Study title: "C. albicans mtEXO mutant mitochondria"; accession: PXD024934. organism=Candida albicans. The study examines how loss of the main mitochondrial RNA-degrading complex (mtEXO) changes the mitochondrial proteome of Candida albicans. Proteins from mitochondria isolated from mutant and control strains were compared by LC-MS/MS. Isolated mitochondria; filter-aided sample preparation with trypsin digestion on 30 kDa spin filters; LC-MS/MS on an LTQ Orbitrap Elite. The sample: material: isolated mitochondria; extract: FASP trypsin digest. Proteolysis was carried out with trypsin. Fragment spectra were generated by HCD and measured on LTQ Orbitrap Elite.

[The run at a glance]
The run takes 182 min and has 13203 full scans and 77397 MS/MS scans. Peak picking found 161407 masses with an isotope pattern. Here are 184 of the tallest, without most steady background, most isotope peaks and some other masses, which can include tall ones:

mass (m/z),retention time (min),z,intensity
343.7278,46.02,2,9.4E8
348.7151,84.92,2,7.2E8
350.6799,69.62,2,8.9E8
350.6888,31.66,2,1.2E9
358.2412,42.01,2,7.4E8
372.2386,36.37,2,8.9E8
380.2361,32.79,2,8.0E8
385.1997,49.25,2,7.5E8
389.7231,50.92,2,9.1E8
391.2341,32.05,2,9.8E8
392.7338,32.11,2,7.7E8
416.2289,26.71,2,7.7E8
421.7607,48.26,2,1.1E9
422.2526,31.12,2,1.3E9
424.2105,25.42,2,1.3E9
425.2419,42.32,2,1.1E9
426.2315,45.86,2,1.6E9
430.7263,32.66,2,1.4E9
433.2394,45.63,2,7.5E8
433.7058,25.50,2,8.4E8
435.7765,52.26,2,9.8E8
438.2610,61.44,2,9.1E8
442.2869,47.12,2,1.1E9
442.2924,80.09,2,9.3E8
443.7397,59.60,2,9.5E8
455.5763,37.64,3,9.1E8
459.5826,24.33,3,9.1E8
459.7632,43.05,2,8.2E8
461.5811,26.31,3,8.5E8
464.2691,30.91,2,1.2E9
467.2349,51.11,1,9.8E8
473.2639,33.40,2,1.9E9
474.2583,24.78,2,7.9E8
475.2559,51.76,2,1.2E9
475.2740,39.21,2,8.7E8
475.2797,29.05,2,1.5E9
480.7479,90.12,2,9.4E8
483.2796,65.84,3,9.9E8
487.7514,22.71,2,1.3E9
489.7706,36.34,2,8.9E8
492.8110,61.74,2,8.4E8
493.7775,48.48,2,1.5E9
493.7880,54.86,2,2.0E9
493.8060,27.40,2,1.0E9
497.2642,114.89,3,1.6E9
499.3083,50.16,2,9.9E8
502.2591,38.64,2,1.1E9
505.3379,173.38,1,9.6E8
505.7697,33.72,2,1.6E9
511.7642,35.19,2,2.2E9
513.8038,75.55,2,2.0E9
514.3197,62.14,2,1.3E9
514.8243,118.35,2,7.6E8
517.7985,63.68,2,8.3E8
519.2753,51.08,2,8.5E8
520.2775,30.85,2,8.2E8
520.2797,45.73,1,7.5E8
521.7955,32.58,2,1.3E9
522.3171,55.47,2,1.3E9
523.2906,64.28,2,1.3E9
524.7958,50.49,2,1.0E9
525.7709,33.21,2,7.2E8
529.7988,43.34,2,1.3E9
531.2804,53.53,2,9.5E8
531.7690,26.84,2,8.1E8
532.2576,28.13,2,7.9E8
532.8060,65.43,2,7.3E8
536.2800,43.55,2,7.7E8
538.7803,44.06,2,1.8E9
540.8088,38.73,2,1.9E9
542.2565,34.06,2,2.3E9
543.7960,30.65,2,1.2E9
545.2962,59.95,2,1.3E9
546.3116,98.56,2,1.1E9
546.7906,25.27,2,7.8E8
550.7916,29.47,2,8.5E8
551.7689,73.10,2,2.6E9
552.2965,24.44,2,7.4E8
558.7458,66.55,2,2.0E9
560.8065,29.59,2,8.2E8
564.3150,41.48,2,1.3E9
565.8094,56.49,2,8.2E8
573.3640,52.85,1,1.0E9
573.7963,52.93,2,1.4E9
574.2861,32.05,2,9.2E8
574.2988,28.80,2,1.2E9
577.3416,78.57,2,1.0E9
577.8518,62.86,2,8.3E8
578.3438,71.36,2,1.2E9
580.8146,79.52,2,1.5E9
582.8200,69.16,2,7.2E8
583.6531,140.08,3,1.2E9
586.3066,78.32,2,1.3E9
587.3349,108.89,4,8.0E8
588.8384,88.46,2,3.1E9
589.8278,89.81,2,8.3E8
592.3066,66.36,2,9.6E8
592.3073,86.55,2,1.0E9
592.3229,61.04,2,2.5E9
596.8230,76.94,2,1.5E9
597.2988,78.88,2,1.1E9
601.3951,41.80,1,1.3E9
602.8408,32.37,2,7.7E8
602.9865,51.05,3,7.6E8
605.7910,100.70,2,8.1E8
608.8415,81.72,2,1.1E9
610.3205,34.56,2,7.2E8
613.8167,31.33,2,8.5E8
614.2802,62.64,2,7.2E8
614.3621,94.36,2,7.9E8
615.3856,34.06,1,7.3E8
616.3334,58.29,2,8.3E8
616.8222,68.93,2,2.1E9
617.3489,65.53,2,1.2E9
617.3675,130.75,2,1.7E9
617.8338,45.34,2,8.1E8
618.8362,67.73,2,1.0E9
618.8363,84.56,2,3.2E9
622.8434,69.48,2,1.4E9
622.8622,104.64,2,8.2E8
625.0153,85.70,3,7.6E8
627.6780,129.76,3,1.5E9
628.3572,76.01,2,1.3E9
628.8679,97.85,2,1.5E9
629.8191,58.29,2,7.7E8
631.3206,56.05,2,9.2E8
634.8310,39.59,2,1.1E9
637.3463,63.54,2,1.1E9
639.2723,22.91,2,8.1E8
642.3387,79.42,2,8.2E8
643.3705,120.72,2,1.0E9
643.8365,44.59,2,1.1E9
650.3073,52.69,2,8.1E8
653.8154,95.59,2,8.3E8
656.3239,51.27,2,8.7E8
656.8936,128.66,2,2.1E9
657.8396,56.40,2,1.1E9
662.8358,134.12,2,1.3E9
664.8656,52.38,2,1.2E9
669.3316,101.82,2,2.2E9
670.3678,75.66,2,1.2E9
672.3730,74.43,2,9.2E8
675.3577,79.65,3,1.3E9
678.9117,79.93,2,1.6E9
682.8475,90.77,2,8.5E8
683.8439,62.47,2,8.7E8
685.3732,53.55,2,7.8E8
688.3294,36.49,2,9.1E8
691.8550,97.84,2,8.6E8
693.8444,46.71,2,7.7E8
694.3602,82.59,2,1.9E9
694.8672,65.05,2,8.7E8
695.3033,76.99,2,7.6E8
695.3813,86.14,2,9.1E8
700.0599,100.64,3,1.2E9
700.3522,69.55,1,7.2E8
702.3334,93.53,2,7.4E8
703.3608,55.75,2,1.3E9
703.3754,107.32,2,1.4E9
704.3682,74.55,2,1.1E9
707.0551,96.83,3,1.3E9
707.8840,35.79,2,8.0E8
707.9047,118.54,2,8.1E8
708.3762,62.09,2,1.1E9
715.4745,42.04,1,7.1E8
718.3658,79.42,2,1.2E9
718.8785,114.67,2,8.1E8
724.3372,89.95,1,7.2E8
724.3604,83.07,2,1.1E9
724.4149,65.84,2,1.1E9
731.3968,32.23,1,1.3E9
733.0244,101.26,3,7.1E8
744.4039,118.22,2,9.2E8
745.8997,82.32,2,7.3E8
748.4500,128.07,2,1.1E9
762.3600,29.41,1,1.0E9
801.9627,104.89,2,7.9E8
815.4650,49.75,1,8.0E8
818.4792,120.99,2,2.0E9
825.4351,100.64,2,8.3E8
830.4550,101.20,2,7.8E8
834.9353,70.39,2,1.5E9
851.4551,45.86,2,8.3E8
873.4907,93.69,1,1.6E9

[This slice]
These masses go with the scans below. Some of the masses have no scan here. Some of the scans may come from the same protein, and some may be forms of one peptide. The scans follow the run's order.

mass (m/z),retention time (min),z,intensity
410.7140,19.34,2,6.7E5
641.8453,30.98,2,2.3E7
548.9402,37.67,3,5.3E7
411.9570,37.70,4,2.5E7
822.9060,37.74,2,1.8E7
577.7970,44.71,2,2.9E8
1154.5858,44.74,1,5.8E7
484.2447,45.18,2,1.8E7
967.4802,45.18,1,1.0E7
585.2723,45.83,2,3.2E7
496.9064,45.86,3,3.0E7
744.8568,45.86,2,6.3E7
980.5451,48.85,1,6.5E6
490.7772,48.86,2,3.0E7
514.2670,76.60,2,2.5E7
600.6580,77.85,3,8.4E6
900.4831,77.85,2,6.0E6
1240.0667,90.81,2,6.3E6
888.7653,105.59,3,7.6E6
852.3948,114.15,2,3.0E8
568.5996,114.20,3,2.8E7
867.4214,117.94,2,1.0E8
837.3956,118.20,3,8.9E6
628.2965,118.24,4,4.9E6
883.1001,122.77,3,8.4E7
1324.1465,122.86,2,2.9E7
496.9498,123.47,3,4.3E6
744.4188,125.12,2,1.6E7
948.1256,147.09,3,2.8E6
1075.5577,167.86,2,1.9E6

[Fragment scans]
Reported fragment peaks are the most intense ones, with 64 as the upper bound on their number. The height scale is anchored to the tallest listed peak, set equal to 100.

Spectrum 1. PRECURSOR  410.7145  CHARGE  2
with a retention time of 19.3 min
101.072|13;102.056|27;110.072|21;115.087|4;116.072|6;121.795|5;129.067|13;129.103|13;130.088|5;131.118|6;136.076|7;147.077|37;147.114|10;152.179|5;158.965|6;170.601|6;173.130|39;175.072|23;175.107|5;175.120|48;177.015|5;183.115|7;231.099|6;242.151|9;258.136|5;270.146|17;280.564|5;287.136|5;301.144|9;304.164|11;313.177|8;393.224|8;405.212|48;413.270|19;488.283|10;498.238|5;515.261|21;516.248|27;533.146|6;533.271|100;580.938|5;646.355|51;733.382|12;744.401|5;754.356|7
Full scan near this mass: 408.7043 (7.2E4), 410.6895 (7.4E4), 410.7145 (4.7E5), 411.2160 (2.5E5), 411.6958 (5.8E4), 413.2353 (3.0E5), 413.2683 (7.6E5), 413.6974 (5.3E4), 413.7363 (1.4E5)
Peaks accounted for:
101.072,immonium Q
102.056,immonium E
147.077,a2
175.072,b2
175.120,y1
231.099,TE internal
242.151,IQ internal
258.136,y4-H2O^2
270.146,b3-H2O
287.136,y2-NH3
304.164,y2
405.212,y3
515.261,y4-H2O
516.248,y4-NH3
533.271,y4
646.355,y5
733.382,y6
Hits:
1. SSIQTER: 0.99

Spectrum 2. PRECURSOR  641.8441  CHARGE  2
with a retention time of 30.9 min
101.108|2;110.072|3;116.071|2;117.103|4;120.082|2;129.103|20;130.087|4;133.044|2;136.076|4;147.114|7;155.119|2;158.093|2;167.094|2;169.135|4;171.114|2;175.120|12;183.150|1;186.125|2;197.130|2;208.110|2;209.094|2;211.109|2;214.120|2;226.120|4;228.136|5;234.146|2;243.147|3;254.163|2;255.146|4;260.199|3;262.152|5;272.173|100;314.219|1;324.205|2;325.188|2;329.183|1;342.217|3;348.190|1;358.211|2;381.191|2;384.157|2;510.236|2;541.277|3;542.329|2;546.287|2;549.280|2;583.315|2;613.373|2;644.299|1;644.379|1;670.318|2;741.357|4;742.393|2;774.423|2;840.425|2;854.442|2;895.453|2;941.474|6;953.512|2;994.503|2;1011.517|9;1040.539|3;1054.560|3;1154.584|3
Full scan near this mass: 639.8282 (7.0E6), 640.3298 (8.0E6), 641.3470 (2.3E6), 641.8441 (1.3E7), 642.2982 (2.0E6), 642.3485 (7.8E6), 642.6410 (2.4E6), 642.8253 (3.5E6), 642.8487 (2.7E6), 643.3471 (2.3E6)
Peaks accounted for:
101.108,a1
158.093,y1-NH3
175.120,y1
186.125,NV-CO internal
214.120,NV internal
226.120,b2-NH3
243.147,b2
254.163,y2-H2O
255.146,y2-NH3
272.173,y2
314.219,a3
324.205,b3-H2O
325.188,b3-NH3
342.217,b3
541.277,y5
542.329,b5
613.373,b6
670.318,y6
741.357,y7
854.442,y8
941.474,y9
994.503,b10-NH3
1011.517,b10
1040.539,y10
1154.584,y11
Hits:
1. KNVSLAEGPDPR: 0.99

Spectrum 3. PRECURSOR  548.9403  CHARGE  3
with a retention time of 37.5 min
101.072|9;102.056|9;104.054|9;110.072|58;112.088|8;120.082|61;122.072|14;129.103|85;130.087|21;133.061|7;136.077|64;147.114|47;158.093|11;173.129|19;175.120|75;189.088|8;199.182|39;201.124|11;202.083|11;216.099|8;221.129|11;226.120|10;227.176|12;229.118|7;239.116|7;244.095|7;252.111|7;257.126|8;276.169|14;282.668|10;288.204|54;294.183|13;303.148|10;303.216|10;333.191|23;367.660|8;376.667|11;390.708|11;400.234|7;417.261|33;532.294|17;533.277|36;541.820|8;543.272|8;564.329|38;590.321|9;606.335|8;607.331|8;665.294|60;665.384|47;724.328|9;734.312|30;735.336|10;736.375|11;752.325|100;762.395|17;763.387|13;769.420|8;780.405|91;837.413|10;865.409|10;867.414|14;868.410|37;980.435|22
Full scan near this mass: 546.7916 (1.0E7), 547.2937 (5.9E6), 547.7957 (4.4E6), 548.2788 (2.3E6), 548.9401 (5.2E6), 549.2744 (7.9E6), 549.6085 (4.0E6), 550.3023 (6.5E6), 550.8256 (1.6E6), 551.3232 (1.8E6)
Peaks accounted for:
102.056,immonium E
112.088,immonium R-NH3
120.082,immonium F
136.077,immonium Y
158.093,y1-NH3
173.129,SI-CO internal
175.120,y1
201.124,SI internal
229.118,ID internal
282.668,y4^2
303.148,b2-NH3
303.216,y2
333.191,y5^2
367.660,b6-H2O^2
376.667,b6^2
390.708,y6^2
400.234,y3-NH3
417.261,y3
564.329,y4
665.294,b5
665.384,y5
724.328,a6
734.312,b6-H2O
752.325,b6
762.395,y6-H2O
780.405,y6
837.413,a7
865.409,b7
980.435,b8
Hits:
1. YRETDSIDTFNKR: 0.99

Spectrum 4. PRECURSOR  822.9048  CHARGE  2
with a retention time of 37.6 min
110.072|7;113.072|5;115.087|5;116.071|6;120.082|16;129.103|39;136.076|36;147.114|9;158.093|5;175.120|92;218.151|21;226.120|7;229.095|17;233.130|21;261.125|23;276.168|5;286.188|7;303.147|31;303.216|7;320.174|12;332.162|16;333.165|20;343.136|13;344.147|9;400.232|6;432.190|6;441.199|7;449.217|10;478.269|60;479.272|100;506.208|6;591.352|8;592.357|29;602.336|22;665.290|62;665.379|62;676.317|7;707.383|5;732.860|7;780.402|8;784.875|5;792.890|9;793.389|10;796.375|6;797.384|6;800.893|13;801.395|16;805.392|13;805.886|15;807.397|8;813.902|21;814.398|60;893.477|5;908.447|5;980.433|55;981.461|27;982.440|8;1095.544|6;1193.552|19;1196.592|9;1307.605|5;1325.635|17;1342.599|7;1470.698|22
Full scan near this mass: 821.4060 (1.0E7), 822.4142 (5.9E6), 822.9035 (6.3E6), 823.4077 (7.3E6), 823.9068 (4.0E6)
The same neutral mass as scan 3, at another charge and at about the same time. Shared peaks include that scan's b5, b8, y1, y2, y5 and y6.
Peaks accounted for:
120.082,immonium F
136.076,immonium Y
158.093,y1-NH3
175.120,y1
286.188,y2-NH3
303.147,b2-NH3
303.216,y2
320.174,b2
400.232,y3-NH3
432.190,b3-NH3
449.217,b3
665.290,b5
665.379,y5
732.860,y12-NH3^2
780.402,y6
813.902,p-H2O^2
814.398,p-NH3^2
893.477,y7
980.433,b8
1095.544,y9
1196.592,y10
1307.605,y11-H2O
1325.635,y11
1342.599,b11
1470.698,b12
Hits:
1. YRETDSIDTFNKR: 0.99

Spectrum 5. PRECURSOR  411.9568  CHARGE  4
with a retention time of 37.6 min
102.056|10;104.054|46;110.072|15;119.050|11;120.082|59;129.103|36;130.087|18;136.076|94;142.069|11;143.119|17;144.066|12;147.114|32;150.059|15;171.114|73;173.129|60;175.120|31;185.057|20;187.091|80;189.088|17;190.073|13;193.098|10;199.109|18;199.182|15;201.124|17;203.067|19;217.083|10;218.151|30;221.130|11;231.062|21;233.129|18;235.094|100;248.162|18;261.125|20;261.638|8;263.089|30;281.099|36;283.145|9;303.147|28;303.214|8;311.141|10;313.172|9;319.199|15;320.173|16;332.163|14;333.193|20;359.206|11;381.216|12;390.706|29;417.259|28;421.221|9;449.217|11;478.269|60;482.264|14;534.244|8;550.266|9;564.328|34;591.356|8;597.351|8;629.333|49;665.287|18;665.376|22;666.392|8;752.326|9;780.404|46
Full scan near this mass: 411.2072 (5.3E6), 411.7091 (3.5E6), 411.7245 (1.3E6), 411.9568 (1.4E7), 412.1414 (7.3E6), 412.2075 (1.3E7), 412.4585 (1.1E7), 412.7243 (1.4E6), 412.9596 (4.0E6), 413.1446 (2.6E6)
Same neutral mass as scan 3, in a different charge state and at about the same time. Recurring here: that scan's y1, y2, y3, y4, y5, y5^2, y6 and y6^2.
Peaks accounted for:
102.056,immonium E
120.082,immonium F
136.076,immonium Y
175.120,y1
303.147,b2-NH3
303.214,y2
320.173,b2
332.163,y11^4
333.193,y5^2
390.706,y6^2
417.259,y3
421.221,a3
449.217,b3
550.266,b4
564.328,y4
665.287,b5
665.376,y5
752.326,b6
780.404,y6
Hits:
1. YRETDSIDTFNKR: 0.99

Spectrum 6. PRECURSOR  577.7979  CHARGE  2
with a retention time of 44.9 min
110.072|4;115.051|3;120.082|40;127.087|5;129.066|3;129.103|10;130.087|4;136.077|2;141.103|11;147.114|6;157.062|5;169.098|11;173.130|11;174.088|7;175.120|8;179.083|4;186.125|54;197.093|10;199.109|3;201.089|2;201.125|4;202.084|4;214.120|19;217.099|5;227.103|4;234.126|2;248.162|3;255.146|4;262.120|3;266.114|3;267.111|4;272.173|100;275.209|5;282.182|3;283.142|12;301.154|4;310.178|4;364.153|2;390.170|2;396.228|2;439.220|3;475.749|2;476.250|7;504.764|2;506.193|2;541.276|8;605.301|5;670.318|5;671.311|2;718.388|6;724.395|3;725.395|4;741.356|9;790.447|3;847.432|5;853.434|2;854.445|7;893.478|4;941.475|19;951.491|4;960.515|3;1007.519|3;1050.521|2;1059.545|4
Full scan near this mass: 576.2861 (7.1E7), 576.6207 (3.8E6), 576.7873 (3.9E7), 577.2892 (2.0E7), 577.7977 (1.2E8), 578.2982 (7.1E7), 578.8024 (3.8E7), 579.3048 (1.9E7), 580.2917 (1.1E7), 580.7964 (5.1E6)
Relative to scan 2, this peptide measures about 128.09 Da lighter. The peaks in common include that scan's y1, y2, y5, y6, y7, y8 and y9. Shifted by that mass: scan 2's b3 to 214.120 (b2 here).
Peaks accounted for:
173.130,SL-CO internal
175.120,y1
186.125,a2
197.093,b2-NH3
201.089,AE internal
201.125,SL internal
214.120,b2
255.146,y2-NH3
272.173,y2
283.142,b3-H2O
301.154,b3
396.228,b4-H2O
541.276,y5
670.318,y6
741.356,y7
854.445,y8
941.475,y9
Hits:
1. NVSLAEGPDPR: 0.99

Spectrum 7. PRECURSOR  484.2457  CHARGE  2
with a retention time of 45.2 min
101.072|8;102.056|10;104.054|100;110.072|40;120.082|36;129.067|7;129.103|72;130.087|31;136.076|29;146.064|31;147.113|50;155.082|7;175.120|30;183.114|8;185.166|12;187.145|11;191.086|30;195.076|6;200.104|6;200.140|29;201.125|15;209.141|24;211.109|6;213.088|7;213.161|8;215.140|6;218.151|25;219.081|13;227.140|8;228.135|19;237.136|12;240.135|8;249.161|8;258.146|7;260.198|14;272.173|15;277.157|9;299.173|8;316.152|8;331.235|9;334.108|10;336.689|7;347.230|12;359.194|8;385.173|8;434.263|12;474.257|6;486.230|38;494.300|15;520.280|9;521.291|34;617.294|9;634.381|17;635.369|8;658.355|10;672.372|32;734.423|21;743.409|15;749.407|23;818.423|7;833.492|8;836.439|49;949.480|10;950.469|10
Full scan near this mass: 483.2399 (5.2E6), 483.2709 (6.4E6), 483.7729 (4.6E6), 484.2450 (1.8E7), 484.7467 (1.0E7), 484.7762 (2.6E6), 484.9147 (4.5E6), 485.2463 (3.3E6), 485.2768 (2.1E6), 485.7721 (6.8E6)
Peaks accounted for:
104.054,immonium M
129.103,y1-H2O
130.087,y1-NH3
147.113,y1
191.086,a2
219.081,b2
260.198,y2
316.152,SDL internal
334.108,b3
347.230,y3
434.263,y4
521.291,y5
634.381,y6
749.407,y7
818.423,y8-H2O
836.439,y8
Hits:
1. MSDLSSSLK: 0.99

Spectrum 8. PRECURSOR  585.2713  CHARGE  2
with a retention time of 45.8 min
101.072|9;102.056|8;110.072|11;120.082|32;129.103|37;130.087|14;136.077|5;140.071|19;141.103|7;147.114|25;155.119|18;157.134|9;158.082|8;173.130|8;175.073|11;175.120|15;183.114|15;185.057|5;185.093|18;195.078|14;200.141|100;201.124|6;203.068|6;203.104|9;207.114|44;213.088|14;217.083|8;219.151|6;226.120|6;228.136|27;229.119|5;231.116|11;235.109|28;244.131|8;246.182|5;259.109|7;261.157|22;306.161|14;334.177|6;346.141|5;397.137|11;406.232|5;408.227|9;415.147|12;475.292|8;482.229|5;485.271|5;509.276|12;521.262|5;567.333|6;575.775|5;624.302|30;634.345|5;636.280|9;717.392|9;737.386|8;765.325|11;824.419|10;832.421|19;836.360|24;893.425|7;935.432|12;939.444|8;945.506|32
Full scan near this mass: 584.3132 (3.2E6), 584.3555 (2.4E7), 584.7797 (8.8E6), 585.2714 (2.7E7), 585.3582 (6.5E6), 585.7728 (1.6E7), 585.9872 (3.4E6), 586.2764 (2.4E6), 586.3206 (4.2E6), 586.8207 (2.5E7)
Peaks accounted for:
102.056,a1
120.082,immonium F
129.103,y1-H2O
130.087,y1-NH3
147.114,y1
203.104,a2
213.088,b2-H2O
244.131,y2-NH3
261.157,y2
408.227,y3
415.147,b4-H2O
509.276,y4
624.302,y5
737.386,y6
824.419,y7
939.444,y8
Hits:
1. ETDSIDTFNK: 0.99

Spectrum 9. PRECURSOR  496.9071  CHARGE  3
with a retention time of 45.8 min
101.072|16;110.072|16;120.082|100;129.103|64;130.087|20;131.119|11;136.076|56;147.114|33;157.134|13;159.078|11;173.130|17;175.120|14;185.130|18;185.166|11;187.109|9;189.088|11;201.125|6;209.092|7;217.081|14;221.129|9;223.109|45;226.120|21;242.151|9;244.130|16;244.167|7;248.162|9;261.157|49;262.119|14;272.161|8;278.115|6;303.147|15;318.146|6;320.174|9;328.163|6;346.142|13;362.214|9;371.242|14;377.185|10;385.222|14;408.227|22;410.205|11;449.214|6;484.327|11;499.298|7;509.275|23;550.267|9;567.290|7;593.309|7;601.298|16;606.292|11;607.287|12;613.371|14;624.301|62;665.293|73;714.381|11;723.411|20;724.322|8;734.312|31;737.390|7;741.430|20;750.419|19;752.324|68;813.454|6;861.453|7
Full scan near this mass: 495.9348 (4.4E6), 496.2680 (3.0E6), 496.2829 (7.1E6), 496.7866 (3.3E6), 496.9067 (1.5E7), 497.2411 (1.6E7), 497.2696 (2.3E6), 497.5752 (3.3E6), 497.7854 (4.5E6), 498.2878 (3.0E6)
Against scan 4, the neutral mass is about 156.10 Da lighter. Recurring here: scan 4's b2, b3 and b5. Shifted by that mass: that scan's y5 to 509.275 (y4 here), y6 to 624.301 (y5 here), y7 to 737.390 (y6 here).
Peaks accounted for:
120.082,immonium F
129.103,y1-H2O
130.087,y1-NH3
136.076,immonium Y
147.114,y1
173.130,SI-CO internal
189.088,TD-CO internal
201.125,SI internal
217.081,TD internal
244.130,y2-NH3
261.157,y2
262.119,FN internal
303.147,b2-NH3
320.174,b2
408.227,y3
449.214,b3
509.275,y4
550.267,b4
606.292,y5-H2O
624.301,y5
665.293,b5
734.312,b6-H2O
737.390,y6
752.324,b6
Hits:
1. YRETDSIDTFNK: 0.99

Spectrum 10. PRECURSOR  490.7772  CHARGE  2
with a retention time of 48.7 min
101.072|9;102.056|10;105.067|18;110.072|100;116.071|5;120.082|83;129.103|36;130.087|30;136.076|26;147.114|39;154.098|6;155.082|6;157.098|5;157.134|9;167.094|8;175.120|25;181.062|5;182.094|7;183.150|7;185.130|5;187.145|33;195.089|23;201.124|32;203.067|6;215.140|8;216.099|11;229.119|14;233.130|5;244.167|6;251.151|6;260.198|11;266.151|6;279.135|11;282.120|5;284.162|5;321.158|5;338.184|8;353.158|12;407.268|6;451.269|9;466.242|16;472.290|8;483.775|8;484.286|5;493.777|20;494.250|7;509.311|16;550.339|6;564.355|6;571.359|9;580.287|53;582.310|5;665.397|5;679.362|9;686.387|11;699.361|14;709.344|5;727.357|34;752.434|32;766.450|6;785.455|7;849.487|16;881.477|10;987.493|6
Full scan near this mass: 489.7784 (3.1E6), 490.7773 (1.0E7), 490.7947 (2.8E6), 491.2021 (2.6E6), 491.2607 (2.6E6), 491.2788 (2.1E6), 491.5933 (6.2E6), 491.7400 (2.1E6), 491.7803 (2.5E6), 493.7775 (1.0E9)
Peaks accounted for:
102.056,immonium E
136.076,immonium Y
175.120,y1
201.124,a2
229.119,b2
321.158,y2-NH3
338.184,y2
451.269,y3
564.355,y4
665.397,y5
752.434,y6
881.477,y7
Hits:
1. VESTLIYR: 0.99

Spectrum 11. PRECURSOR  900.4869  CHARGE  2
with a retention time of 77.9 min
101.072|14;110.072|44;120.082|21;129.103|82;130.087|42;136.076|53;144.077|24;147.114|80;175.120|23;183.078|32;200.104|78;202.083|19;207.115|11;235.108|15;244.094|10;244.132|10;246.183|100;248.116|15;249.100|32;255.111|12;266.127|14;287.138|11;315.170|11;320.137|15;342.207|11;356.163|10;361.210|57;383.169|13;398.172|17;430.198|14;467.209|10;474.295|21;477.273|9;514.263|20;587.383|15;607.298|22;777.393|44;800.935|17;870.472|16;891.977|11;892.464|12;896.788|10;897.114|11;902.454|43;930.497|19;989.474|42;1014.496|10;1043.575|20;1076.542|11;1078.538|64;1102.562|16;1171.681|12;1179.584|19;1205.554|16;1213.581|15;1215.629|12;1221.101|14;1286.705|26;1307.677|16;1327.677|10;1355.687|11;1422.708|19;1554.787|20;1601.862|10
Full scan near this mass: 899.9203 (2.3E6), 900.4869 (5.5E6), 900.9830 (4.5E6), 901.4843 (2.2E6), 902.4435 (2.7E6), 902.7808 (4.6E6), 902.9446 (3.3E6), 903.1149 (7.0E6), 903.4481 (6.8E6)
Peaks accounted for:
101.072,immonium Q
129.103,y1-H2O
130.087,y1-NH3
147.114,y1
183.078,b2-NH3
200.104,b2
202.083,SN internal
244.132,DK internal
246.183,y2
287.138,b3
315.170,SNL internal
342.207,DLI internal
361.210,y3
383.169,b4-H2O
430.198,SNLD internal
474.295,y4
514.263,b5
587.383,y5
607.298,b11^2
800.935,y14^2
870.472,b8
891.977,p-NH3^2
930.497,y8
1043.575,y9
1171.681,y10
1213.581,b11
1286.705,y11
1554.787,b14
Hits:
1. AQSNLDKLNNDLIDVK: 0.99

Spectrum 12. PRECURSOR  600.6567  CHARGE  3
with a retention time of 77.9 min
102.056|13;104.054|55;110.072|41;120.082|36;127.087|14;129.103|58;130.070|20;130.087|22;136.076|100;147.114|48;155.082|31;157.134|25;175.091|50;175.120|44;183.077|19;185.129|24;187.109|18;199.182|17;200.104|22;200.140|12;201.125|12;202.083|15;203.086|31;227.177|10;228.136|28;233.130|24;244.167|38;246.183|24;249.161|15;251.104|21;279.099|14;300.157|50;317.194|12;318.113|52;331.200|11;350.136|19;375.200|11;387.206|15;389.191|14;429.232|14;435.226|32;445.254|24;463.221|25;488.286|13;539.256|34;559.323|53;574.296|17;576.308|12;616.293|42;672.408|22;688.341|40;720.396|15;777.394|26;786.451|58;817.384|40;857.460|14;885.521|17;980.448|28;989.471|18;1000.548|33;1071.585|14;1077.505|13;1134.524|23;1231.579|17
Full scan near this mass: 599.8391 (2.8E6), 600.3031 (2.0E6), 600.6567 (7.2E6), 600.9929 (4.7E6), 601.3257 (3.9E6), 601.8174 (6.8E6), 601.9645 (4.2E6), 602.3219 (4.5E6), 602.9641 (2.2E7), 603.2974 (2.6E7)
The same neutral mass as scan 11, at another charge and at about the same time. Shared peaks include scan 11's b2, y1 and y2.
Peaks accounted for:
129.103,y1-H2O
130.087,y1-NH3
147.114,y1
183.077,b2-NH3
200.104,b2
246.183,y2
Hits:
1. AQSNLDKLNNDLIDVK: 0.60

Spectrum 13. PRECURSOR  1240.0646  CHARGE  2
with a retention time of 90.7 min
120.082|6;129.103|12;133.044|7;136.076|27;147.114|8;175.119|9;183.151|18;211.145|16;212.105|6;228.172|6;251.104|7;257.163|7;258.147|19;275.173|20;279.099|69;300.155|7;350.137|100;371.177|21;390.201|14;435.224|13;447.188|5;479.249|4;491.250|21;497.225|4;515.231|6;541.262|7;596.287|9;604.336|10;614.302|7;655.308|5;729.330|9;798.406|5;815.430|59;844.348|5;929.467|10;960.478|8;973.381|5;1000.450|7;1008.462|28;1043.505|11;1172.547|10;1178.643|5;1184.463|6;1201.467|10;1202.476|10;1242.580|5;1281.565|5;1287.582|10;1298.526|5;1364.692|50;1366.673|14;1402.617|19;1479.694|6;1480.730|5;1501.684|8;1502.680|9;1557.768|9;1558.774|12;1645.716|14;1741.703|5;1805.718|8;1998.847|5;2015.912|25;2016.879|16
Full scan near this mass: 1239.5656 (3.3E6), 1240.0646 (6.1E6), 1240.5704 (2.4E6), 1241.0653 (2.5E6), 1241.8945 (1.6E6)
Peaks accounted for:
129.103,y1-H2O
133.044,immonium C(cam)
136.076,immonium Y
147.114,y1
183.151,LP-CO internal
211.145,LP internal
212.105,NP internal
251.104,a2
257.163,y2-H2O
258.147,y2-NH3
275.173,y2
279.099,b2
300.155,DAL internal
350.137,b3
371.177,PLC(+57.02) internal
390.201,y3
491.250,y4
515.231,PLC(+57.02)GS internal
541.262,PNLTD internal
604.336,y5
614.302,PLC(+57.02)GSV internal
798.406,y7-NH3
815.430,y7
929.467,y8
1008.462,y18^2
1287.582,y11
1402.617,y12
1501.684,y13
1502.680,y13 iso1
2015.912,y18
Hits:
1. YDALPLC(+57.02)GSVDDENNPNLTDQK via the M+1 peak: 0.99

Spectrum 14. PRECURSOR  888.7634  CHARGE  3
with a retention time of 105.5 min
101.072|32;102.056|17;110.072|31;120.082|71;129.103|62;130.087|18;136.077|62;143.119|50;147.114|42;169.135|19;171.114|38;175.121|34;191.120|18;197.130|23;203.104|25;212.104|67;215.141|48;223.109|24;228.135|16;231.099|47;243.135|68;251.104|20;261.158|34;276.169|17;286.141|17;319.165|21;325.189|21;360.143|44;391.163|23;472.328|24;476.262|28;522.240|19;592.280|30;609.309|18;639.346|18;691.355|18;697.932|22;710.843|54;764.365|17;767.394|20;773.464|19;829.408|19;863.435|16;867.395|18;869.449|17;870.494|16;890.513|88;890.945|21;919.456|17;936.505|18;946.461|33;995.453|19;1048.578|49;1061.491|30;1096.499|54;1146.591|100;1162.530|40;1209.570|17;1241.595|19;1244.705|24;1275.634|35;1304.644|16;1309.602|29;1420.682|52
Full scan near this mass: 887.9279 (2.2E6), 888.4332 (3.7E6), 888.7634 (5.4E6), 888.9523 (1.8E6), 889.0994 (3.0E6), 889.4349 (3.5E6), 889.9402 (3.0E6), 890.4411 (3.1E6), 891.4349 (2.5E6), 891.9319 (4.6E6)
Peaks accounted for:
101.072,immonium Q
102.056,immonium E
120.082,immonium F
129.103,y1-H2O
130.087,y1-NH3
136.077,immonium Y
143.119,a2
147.114,y1
171.114,b2
476.262,y4
522.240,y9-H2O^2
639.346,y5
946.461,y8
1061.491,y9
1162.530,y10
1241.595,b11
1309.602,y11
Hits:
1. GLAQQM(+15.99)ERDPVLFTDGSYYDLTK via the M+1 peak: 0.90

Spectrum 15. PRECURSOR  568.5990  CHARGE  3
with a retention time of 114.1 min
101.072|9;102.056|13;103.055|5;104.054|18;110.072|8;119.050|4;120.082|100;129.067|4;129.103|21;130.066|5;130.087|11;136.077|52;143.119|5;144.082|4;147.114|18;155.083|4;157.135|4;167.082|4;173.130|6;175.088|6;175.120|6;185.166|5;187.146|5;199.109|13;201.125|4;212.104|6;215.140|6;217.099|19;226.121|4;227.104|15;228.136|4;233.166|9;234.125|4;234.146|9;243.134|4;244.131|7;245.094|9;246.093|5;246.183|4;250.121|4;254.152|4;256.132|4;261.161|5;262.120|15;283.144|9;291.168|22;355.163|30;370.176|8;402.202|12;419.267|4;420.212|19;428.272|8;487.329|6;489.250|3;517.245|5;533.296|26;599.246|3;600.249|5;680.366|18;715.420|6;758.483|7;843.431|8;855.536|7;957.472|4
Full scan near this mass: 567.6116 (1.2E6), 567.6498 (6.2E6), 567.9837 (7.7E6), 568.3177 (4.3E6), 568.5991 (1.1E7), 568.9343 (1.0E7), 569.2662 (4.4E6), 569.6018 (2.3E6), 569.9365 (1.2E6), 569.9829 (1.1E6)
Peaks accounted for:
101.072,immonium Q
102.056,immonium E
104.054,immonium M
120.082,immonium F
129.103,y1-H2O
130.087,y1-NH3
136.077,immonium Y
147.114,y1
199.109,PE-CO internal
212.104,NP internal
215.140,LE-CO internal
227.104,PE internal
233.166,FL-CO internal
234.125,a2
234.146,y2
243.134,LE internal
245.094,b2-NH3
246.093,MN internal
261.161,FL internal
262.120,b2
291.168,y3
355.163,PEQ internal
402.202,y4-H2O
420.212,y4
533.296,y5
599.246,b5-NH3
600.249,PEQMN internal
680.366,y6
843.431,y7
957.472,y8
Hits:
1. FNPEQMNYFLEGSK: 0.99

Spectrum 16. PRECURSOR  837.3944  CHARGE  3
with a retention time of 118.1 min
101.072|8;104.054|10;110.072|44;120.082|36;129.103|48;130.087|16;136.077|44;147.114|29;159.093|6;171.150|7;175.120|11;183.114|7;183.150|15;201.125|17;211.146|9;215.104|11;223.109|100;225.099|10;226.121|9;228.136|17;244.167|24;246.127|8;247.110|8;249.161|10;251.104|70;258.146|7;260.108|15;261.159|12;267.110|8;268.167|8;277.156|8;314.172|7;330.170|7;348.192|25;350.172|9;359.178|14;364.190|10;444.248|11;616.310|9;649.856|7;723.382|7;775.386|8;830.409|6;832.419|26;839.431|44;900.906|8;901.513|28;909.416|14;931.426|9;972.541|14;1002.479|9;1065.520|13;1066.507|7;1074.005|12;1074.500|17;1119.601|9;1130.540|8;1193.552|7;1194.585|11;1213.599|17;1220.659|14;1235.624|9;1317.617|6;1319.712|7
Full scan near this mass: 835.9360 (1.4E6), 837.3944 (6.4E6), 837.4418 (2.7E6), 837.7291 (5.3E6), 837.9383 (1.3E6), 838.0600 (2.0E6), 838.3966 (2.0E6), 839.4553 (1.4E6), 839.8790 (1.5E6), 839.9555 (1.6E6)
Peaks accounted for:
110.072,immonium H
120.082,immonium F
129.103,y1-H2O
130.087,y1-NH3
136.077,immonium Y
147.114,y1
183.114,LS-H2O internal
201.125,LS internal
223.109,a2
225.099,SH internal
249.161,YL-CO internal
251.104,b2
258.146,y5-NH3^2
261.159,y2
267.110,HE internal
277.156,YL internal
314.172,EAL internal
330.170,LSE internal
348.192,y3
364.190,b3
444.248,y4-NH3
775.386,y7
832.419,y8
900.906,y16-NH3^2
909.416,y16^2
1074.005,y19^2
1074.500,y19^2 iso1
1130.540,y20^2
1193.552,b10
1317.617,y12
Hits:
1. SYLSEISHEFFNSHGNEALSNK: 0.90

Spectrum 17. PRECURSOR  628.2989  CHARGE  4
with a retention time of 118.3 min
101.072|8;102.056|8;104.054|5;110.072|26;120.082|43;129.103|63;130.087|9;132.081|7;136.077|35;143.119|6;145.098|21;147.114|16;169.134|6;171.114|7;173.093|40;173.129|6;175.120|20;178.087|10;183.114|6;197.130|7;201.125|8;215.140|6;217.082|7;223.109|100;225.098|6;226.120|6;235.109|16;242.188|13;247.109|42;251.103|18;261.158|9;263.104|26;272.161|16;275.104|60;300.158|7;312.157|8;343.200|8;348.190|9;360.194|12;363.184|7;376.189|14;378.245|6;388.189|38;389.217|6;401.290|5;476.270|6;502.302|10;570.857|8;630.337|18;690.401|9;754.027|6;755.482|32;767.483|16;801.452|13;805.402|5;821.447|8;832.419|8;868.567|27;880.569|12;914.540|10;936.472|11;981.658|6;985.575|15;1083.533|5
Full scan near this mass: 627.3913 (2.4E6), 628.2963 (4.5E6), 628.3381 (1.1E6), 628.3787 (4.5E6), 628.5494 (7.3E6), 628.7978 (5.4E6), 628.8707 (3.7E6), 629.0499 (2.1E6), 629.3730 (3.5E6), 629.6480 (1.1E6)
Same neutral mass as scan 16, at another charge and at about the same time. The peaks in common include that scan's b2, y1, y2, y3 and y8.
Peaks accounted for:
102.056,immonium E
110.072,immonium H
120.082,immonium F
129.103,y1-H2O
130.087,y1-NH3
136.077,immonium Y
147.114,y1
223.109,a2
251.103,b2
261.158,y2
272.161,ALS internal
348.190,y3
754.027,y20^3
832.419,y8
Hits:
1. SYLSEISHEFFNSHGNEALSNK: 0.60

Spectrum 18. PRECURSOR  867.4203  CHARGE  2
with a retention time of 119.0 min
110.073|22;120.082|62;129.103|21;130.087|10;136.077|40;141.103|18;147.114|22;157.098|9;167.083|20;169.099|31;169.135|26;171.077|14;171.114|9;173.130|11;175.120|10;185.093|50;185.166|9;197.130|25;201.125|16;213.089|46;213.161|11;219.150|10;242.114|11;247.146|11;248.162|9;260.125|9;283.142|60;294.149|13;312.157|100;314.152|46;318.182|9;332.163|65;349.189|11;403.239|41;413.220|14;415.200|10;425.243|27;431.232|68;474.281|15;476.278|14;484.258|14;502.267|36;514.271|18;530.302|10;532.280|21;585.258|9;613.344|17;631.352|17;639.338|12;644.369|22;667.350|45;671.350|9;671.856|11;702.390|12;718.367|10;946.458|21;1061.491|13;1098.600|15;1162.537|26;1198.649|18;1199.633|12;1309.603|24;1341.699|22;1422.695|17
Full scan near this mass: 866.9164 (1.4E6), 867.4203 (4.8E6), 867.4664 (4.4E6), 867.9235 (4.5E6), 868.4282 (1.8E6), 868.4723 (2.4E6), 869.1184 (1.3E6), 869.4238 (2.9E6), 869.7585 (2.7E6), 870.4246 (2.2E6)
Peaks accounted for:
120.082,immonium F
129.103,y1-H2O
130.087,y1-NH3
136.077,immonium Y
147.114,y1
185.093,a2
213.089,b2
248.162,y2
294.149,b3-H2O
312.157,b3
425.243,b4
476.278,y4
639.338,y5
946.458,y8
1061.491,y9
1162.537,y10
1309.603,y11
1422.695,y12
Hits:
1. DPVLFTDGSYYDLTK: 0.99

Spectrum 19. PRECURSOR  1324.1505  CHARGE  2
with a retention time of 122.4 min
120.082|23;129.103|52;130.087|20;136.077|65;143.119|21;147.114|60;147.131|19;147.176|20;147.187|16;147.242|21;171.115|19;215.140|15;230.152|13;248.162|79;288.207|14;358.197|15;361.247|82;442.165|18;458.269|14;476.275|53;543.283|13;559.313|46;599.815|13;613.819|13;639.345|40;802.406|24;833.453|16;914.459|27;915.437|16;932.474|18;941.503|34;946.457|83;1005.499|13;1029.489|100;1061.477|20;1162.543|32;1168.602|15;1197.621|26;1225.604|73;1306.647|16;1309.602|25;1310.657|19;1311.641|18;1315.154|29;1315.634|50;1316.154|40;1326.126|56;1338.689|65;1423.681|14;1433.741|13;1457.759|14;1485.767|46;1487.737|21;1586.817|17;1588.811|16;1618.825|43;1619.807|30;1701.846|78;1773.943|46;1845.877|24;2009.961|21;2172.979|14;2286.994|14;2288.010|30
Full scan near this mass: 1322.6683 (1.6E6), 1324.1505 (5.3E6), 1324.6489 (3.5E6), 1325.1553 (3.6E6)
Relative to scan 18, the neutral mass is about 913.46 Da heavier. Recurring here: scan 18's y1, y2, y4, y5, y8, y9, y10 and y11. Shifted by that mass: that scan's b3 to 1225.604 (b11 here), b4 to 1338.689 (b12 here).
Peaks accounted for:
120.082,immonium F
129.103,y1-H2O
130.087,y1-NH3
136.077,immonium Y
143.119,a2
147.114,y1
171.115,b2
215.140,LT internal
230.152,y2-H2O
248.162,y2
361.247,y3
442.165,YYD internal
458.269,y4-H2O
476.275,y4
639.345,y5
802.406,y6
914.459,b8
946.457,y8
1029.489,b9
1061.477,y9
1162.543,y10
1197.621,a11
1225.604,b11
1309.602,y11
1315.154,p-H2O^2
1315.634,p-NH3^2
1338.689,b12
1457.759,a13
1485.767,b13
1586.817,b14
1618.825,y14
1701.846,b15
1845.877,b17
Hits:
1. GLAQQMERDPVLFTDGSYYDLTK: 0.99

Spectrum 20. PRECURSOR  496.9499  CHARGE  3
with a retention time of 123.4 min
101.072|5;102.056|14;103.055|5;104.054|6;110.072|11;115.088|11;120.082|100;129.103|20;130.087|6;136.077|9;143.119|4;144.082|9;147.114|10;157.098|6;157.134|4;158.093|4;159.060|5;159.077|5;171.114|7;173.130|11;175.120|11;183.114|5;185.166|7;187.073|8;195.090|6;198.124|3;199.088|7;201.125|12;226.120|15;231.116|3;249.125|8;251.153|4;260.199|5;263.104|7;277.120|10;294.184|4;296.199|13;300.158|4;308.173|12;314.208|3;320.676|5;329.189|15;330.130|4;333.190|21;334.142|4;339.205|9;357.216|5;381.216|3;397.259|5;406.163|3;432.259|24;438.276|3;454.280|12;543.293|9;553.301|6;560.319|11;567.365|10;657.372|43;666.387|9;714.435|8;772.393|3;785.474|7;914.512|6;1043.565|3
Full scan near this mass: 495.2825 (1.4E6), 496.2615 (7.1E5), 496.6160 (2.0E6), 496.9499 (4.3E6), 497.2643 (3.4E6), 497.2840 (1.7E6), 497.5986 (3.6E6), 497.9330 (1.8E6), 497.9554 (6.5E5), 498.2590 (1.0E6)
Peaks accounted for:
101.072,immonium Q
120.082,immonium F
129.103,VG-CO internal
157.098,VG internal
158.093,y1-NH3
159.077,GT internal
173.130,a2
175.120,y1
183.114,b2-H2O
198.124,PQ-CO internal
201.125,b2
226.120,PQ internal
263.104,FD internal
296.199,b3-H2O
314.208,b3
320.676,y6-NH3^2
329.189,y6^2
333.190,y3
357.216,SLVG internal
432.259,y4
543.293,y5-NH3
560.319,y5
657.372,y6
772.393,y7
Hits:
1. LSLVGVFDPQVGTR via the M+1 peak: 0.99

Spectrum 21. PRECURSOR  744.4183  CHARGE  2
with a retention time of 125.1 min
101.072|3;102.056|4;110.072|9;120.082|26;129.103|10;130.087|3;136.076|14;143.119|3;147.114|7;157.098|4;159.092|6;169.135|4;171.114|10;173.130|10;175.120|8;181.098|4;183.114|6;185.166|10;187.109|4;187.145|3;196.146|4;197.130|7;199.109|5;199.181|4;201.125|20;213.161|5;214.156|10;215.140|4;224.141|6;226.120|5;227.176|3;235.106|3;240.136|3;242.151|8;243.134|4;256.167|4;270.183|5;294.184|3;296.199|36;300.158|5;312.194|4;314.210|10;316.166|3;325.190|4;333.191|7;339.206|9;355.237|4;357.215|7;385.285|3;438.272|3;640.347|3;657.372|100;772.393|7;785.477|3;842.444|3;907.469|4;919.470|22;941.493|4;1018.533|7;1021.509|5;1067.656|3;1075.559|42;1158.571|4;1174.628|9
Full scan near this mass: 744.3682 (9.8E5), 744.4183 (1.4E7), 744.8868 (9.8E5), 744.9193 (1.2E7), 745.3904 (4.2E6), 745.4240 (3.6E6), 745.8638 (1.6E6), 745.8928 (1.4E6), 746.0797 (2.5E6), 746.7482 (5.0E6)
Peaks accounted for:
101.072,immonium Q
120.082,immonium F
129.103,VG-CO internal
157.098,VG internal
173.130,a2
175.120,y1
183.114,b2-H2O
185.166,LV-CO internal
201.125,b2
213.161,LV internal
226.120,PQ internal
256.167,VGV internal
270.183,LVG internal
296.199,b3-H2O
314.210,b3
316.166,y3-NH3
325.190,PQV internal
333.191,y3
357.215,SLVG internal
640.347,y6-NH3
657.372,y6
772.393,y7
919.470,y8
1018.533,y9
1075.559,y10
1174.628,y11
Hits:
1. LSLVGVFDPQVGTR: 0.99

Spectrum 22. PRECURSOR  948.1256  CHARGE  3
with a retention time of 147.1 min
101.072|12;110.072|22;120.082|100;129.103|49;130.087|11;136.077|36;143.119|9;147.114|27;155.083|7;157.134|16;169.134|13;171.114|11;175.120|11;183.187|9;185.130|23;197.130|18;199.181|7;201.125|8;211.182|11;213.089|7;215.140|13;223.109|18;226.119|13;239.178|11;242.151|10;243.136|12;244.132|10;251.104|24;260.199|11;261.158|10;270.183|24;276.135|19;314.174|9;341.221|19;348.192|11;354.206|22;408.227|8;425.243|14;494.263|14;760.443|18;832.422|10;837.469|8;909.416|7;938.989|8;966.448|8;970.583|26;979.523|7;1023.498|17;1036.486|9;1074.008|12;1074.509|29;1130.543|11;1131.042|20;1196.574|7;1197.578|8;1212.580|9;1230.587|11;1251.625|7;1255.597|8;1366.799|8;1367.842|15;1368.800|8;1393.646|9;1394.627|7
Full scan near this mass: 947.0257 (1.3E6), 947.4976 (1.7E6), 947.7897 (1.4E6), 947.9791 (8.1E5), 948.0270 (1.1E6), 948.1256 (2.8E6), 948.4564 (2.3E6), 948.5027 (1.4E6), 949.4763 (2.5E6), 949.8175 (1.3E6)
Peaks accounted for:
110.072,immonium H
120.082,immonium F
129.103,y1-H2O
130.087,y1-NH3
136.077,immonium Y
147.114,y1
157.134,a2
185.130,b2
244.132,y2-NH3
261.158,y2
314.174,EAL internal
348.192,y3
832.422,y8
909.416,y16^2
1074.008,y19^2
1074.509,y19^2 iso1
1130.543,y20^2
1131.042,y20^2 iso1
1255.597,y22^2
Hits:
1. LAFSYLSEISHEFFNSHGNEALSNK via the M+1 peak: 0.90

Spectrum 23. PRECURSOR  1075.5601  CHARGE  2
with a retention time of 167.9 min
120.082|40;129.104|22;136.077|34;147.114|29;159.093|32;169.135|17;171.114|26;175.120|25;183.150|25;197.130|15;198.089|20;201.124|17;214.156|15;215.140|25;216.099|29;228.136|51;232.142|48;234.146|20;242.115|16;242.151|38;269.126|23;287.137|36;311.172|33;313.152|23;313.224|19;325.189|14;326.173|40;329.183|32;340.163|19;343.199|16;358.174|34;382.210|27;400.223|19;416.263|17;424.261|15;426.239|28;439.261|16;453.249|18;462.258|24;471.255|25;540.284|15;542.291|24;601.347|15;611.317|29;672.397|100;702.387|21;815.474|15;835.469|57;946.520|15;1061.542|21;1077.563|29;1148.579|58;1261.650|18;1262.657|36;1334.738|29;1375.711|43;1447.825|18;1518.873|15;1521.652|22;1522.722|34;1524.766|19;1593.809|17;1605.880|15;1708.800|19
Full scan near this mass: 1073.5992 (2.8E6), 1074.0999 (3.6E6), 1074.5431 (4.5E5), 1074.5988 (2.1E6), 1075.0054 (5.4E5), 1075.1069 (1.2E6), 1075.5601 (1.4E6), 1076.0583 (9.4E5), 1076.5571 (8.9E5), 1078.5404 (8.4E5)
Peaks accounted for:
120.082,immonium F
171.114,b2
175.120,y1
228.136,b3
232.142,y2
242.151,AGL internal
269.126,TNA-H2O internal
287.137,TNA internal
311.172,LTN-H2O internal
329.183,LTN internal
343.199,AGLT internal
358.174,TNAA internal
400.223,LTNA internal
416.263,y4
424.261,b5-H2O
601.347,y6
702.387,y7
815.474,y8
946.520,y9
1061.542,y10
1148.579,y11
1261.650,y12
1375.711,y13
1593.809,y15
Hits:
1. VAGLTDAFNLSDMLTNAAIGR: 0.95

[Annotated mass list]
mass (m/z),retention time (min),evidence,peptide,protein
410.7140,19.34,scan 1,SSIQTER,POX1-3
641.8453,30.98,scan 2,KNVSLAEGPDPR,POX1-3
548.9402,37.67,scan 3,YRETDSIDTFNKR,POX1-3
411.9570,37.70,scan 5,YRETDSIDTFNKR,POX1-3
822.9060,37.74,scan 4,YRETDSIDTFNKR,POX1-3
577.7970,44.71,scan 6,NVSLAEGPDPR,POX1-3
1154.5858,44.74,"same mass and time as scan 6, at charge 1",NVSLAEGPDPR,POX1-3
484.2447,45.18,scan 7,MSDLSSSLK,SEC22
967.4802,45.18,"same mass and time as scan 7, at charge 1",MSDLSSSLK,SEC22
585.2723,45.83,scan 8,ETDSIDTFNK,POX1-3
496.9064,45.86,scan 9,YRETDSIDTFNK,POX1-3
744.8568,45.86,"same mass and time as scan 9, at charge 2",YRETDSIDTFNK,POX1-3
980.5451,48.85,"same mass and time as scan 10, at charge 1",VESTLIYR,SEC22
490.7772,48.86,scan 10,VESTLIYR,SEC22
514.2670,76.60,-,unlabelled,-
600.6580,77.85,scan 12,AQSNLDKLNNDLIDVK (uncertain),"SEC22, if the peptide is right"
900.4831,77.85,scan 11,AQSNLDKLNNDLIDVK,SEC22
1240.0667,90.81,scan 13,YDALPLC(+57.02)GSVDDENNPNLTDQK via the M+1 peak,SEC22
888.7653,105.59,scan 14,GLAQQM(+15.99)ERDPVLFTDGSYYDLTK via the M+1 peak,POX1-3
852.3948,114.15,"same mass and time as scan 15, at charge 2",FNPEQMNYFLEGSK,POX1-3
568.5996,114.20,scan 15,FNPEQMNYFLEGSK,POX1-3
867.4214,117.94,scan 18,DPVLFTDGSYYDLTK,POX1-3
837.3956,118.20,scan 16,SYLSEISHEFFNSHGNEALSNK,SEC22
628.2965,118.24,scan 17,SYLSEISHEFFNSHGNEALSNK (uncertain),"SEC22, if the peptide is right"
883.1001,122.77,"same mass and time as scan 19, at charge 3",GLAQQMERDPVLFTDGSYYDLTK,POX1-3
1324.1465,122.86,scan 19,GLAQQMERDPVLFTDGSYYDLTK,POX1-3
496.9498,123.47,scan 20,LSLVGVFDPQVGTR via the M+1 peak,POX1-3
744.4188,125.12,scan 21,LSLVGVFDPQVGTR,POX1-3
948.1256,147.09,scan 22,LAFSYLSEISHEFFNSHGNEALSNK via the M+1 peak,SEC22
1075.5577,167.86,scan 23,VAGLTDAFNLSDMLTNAAIGR,a variant or close relative of POX1-3

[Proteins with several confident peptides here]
- Scans 1, 2, 3, 4, 5, 6, 8, 9, 14, 15, 18, 19, 20, 21 and 23: 11 peptides of Acyl-coenzyme A oxidase (POX1-3, Q5AJD9) or of its close relatives.
- Scans 7, 10, 11, 13, 16 and 22: 6 peptides of Protein transport protein SEC22 (SEC22, A0A1D8PSL3). These scans cover residues 2-31, 81-105, 130-145 and 165-173 of its 216 residues. Scans 12 and 17 may belong here too.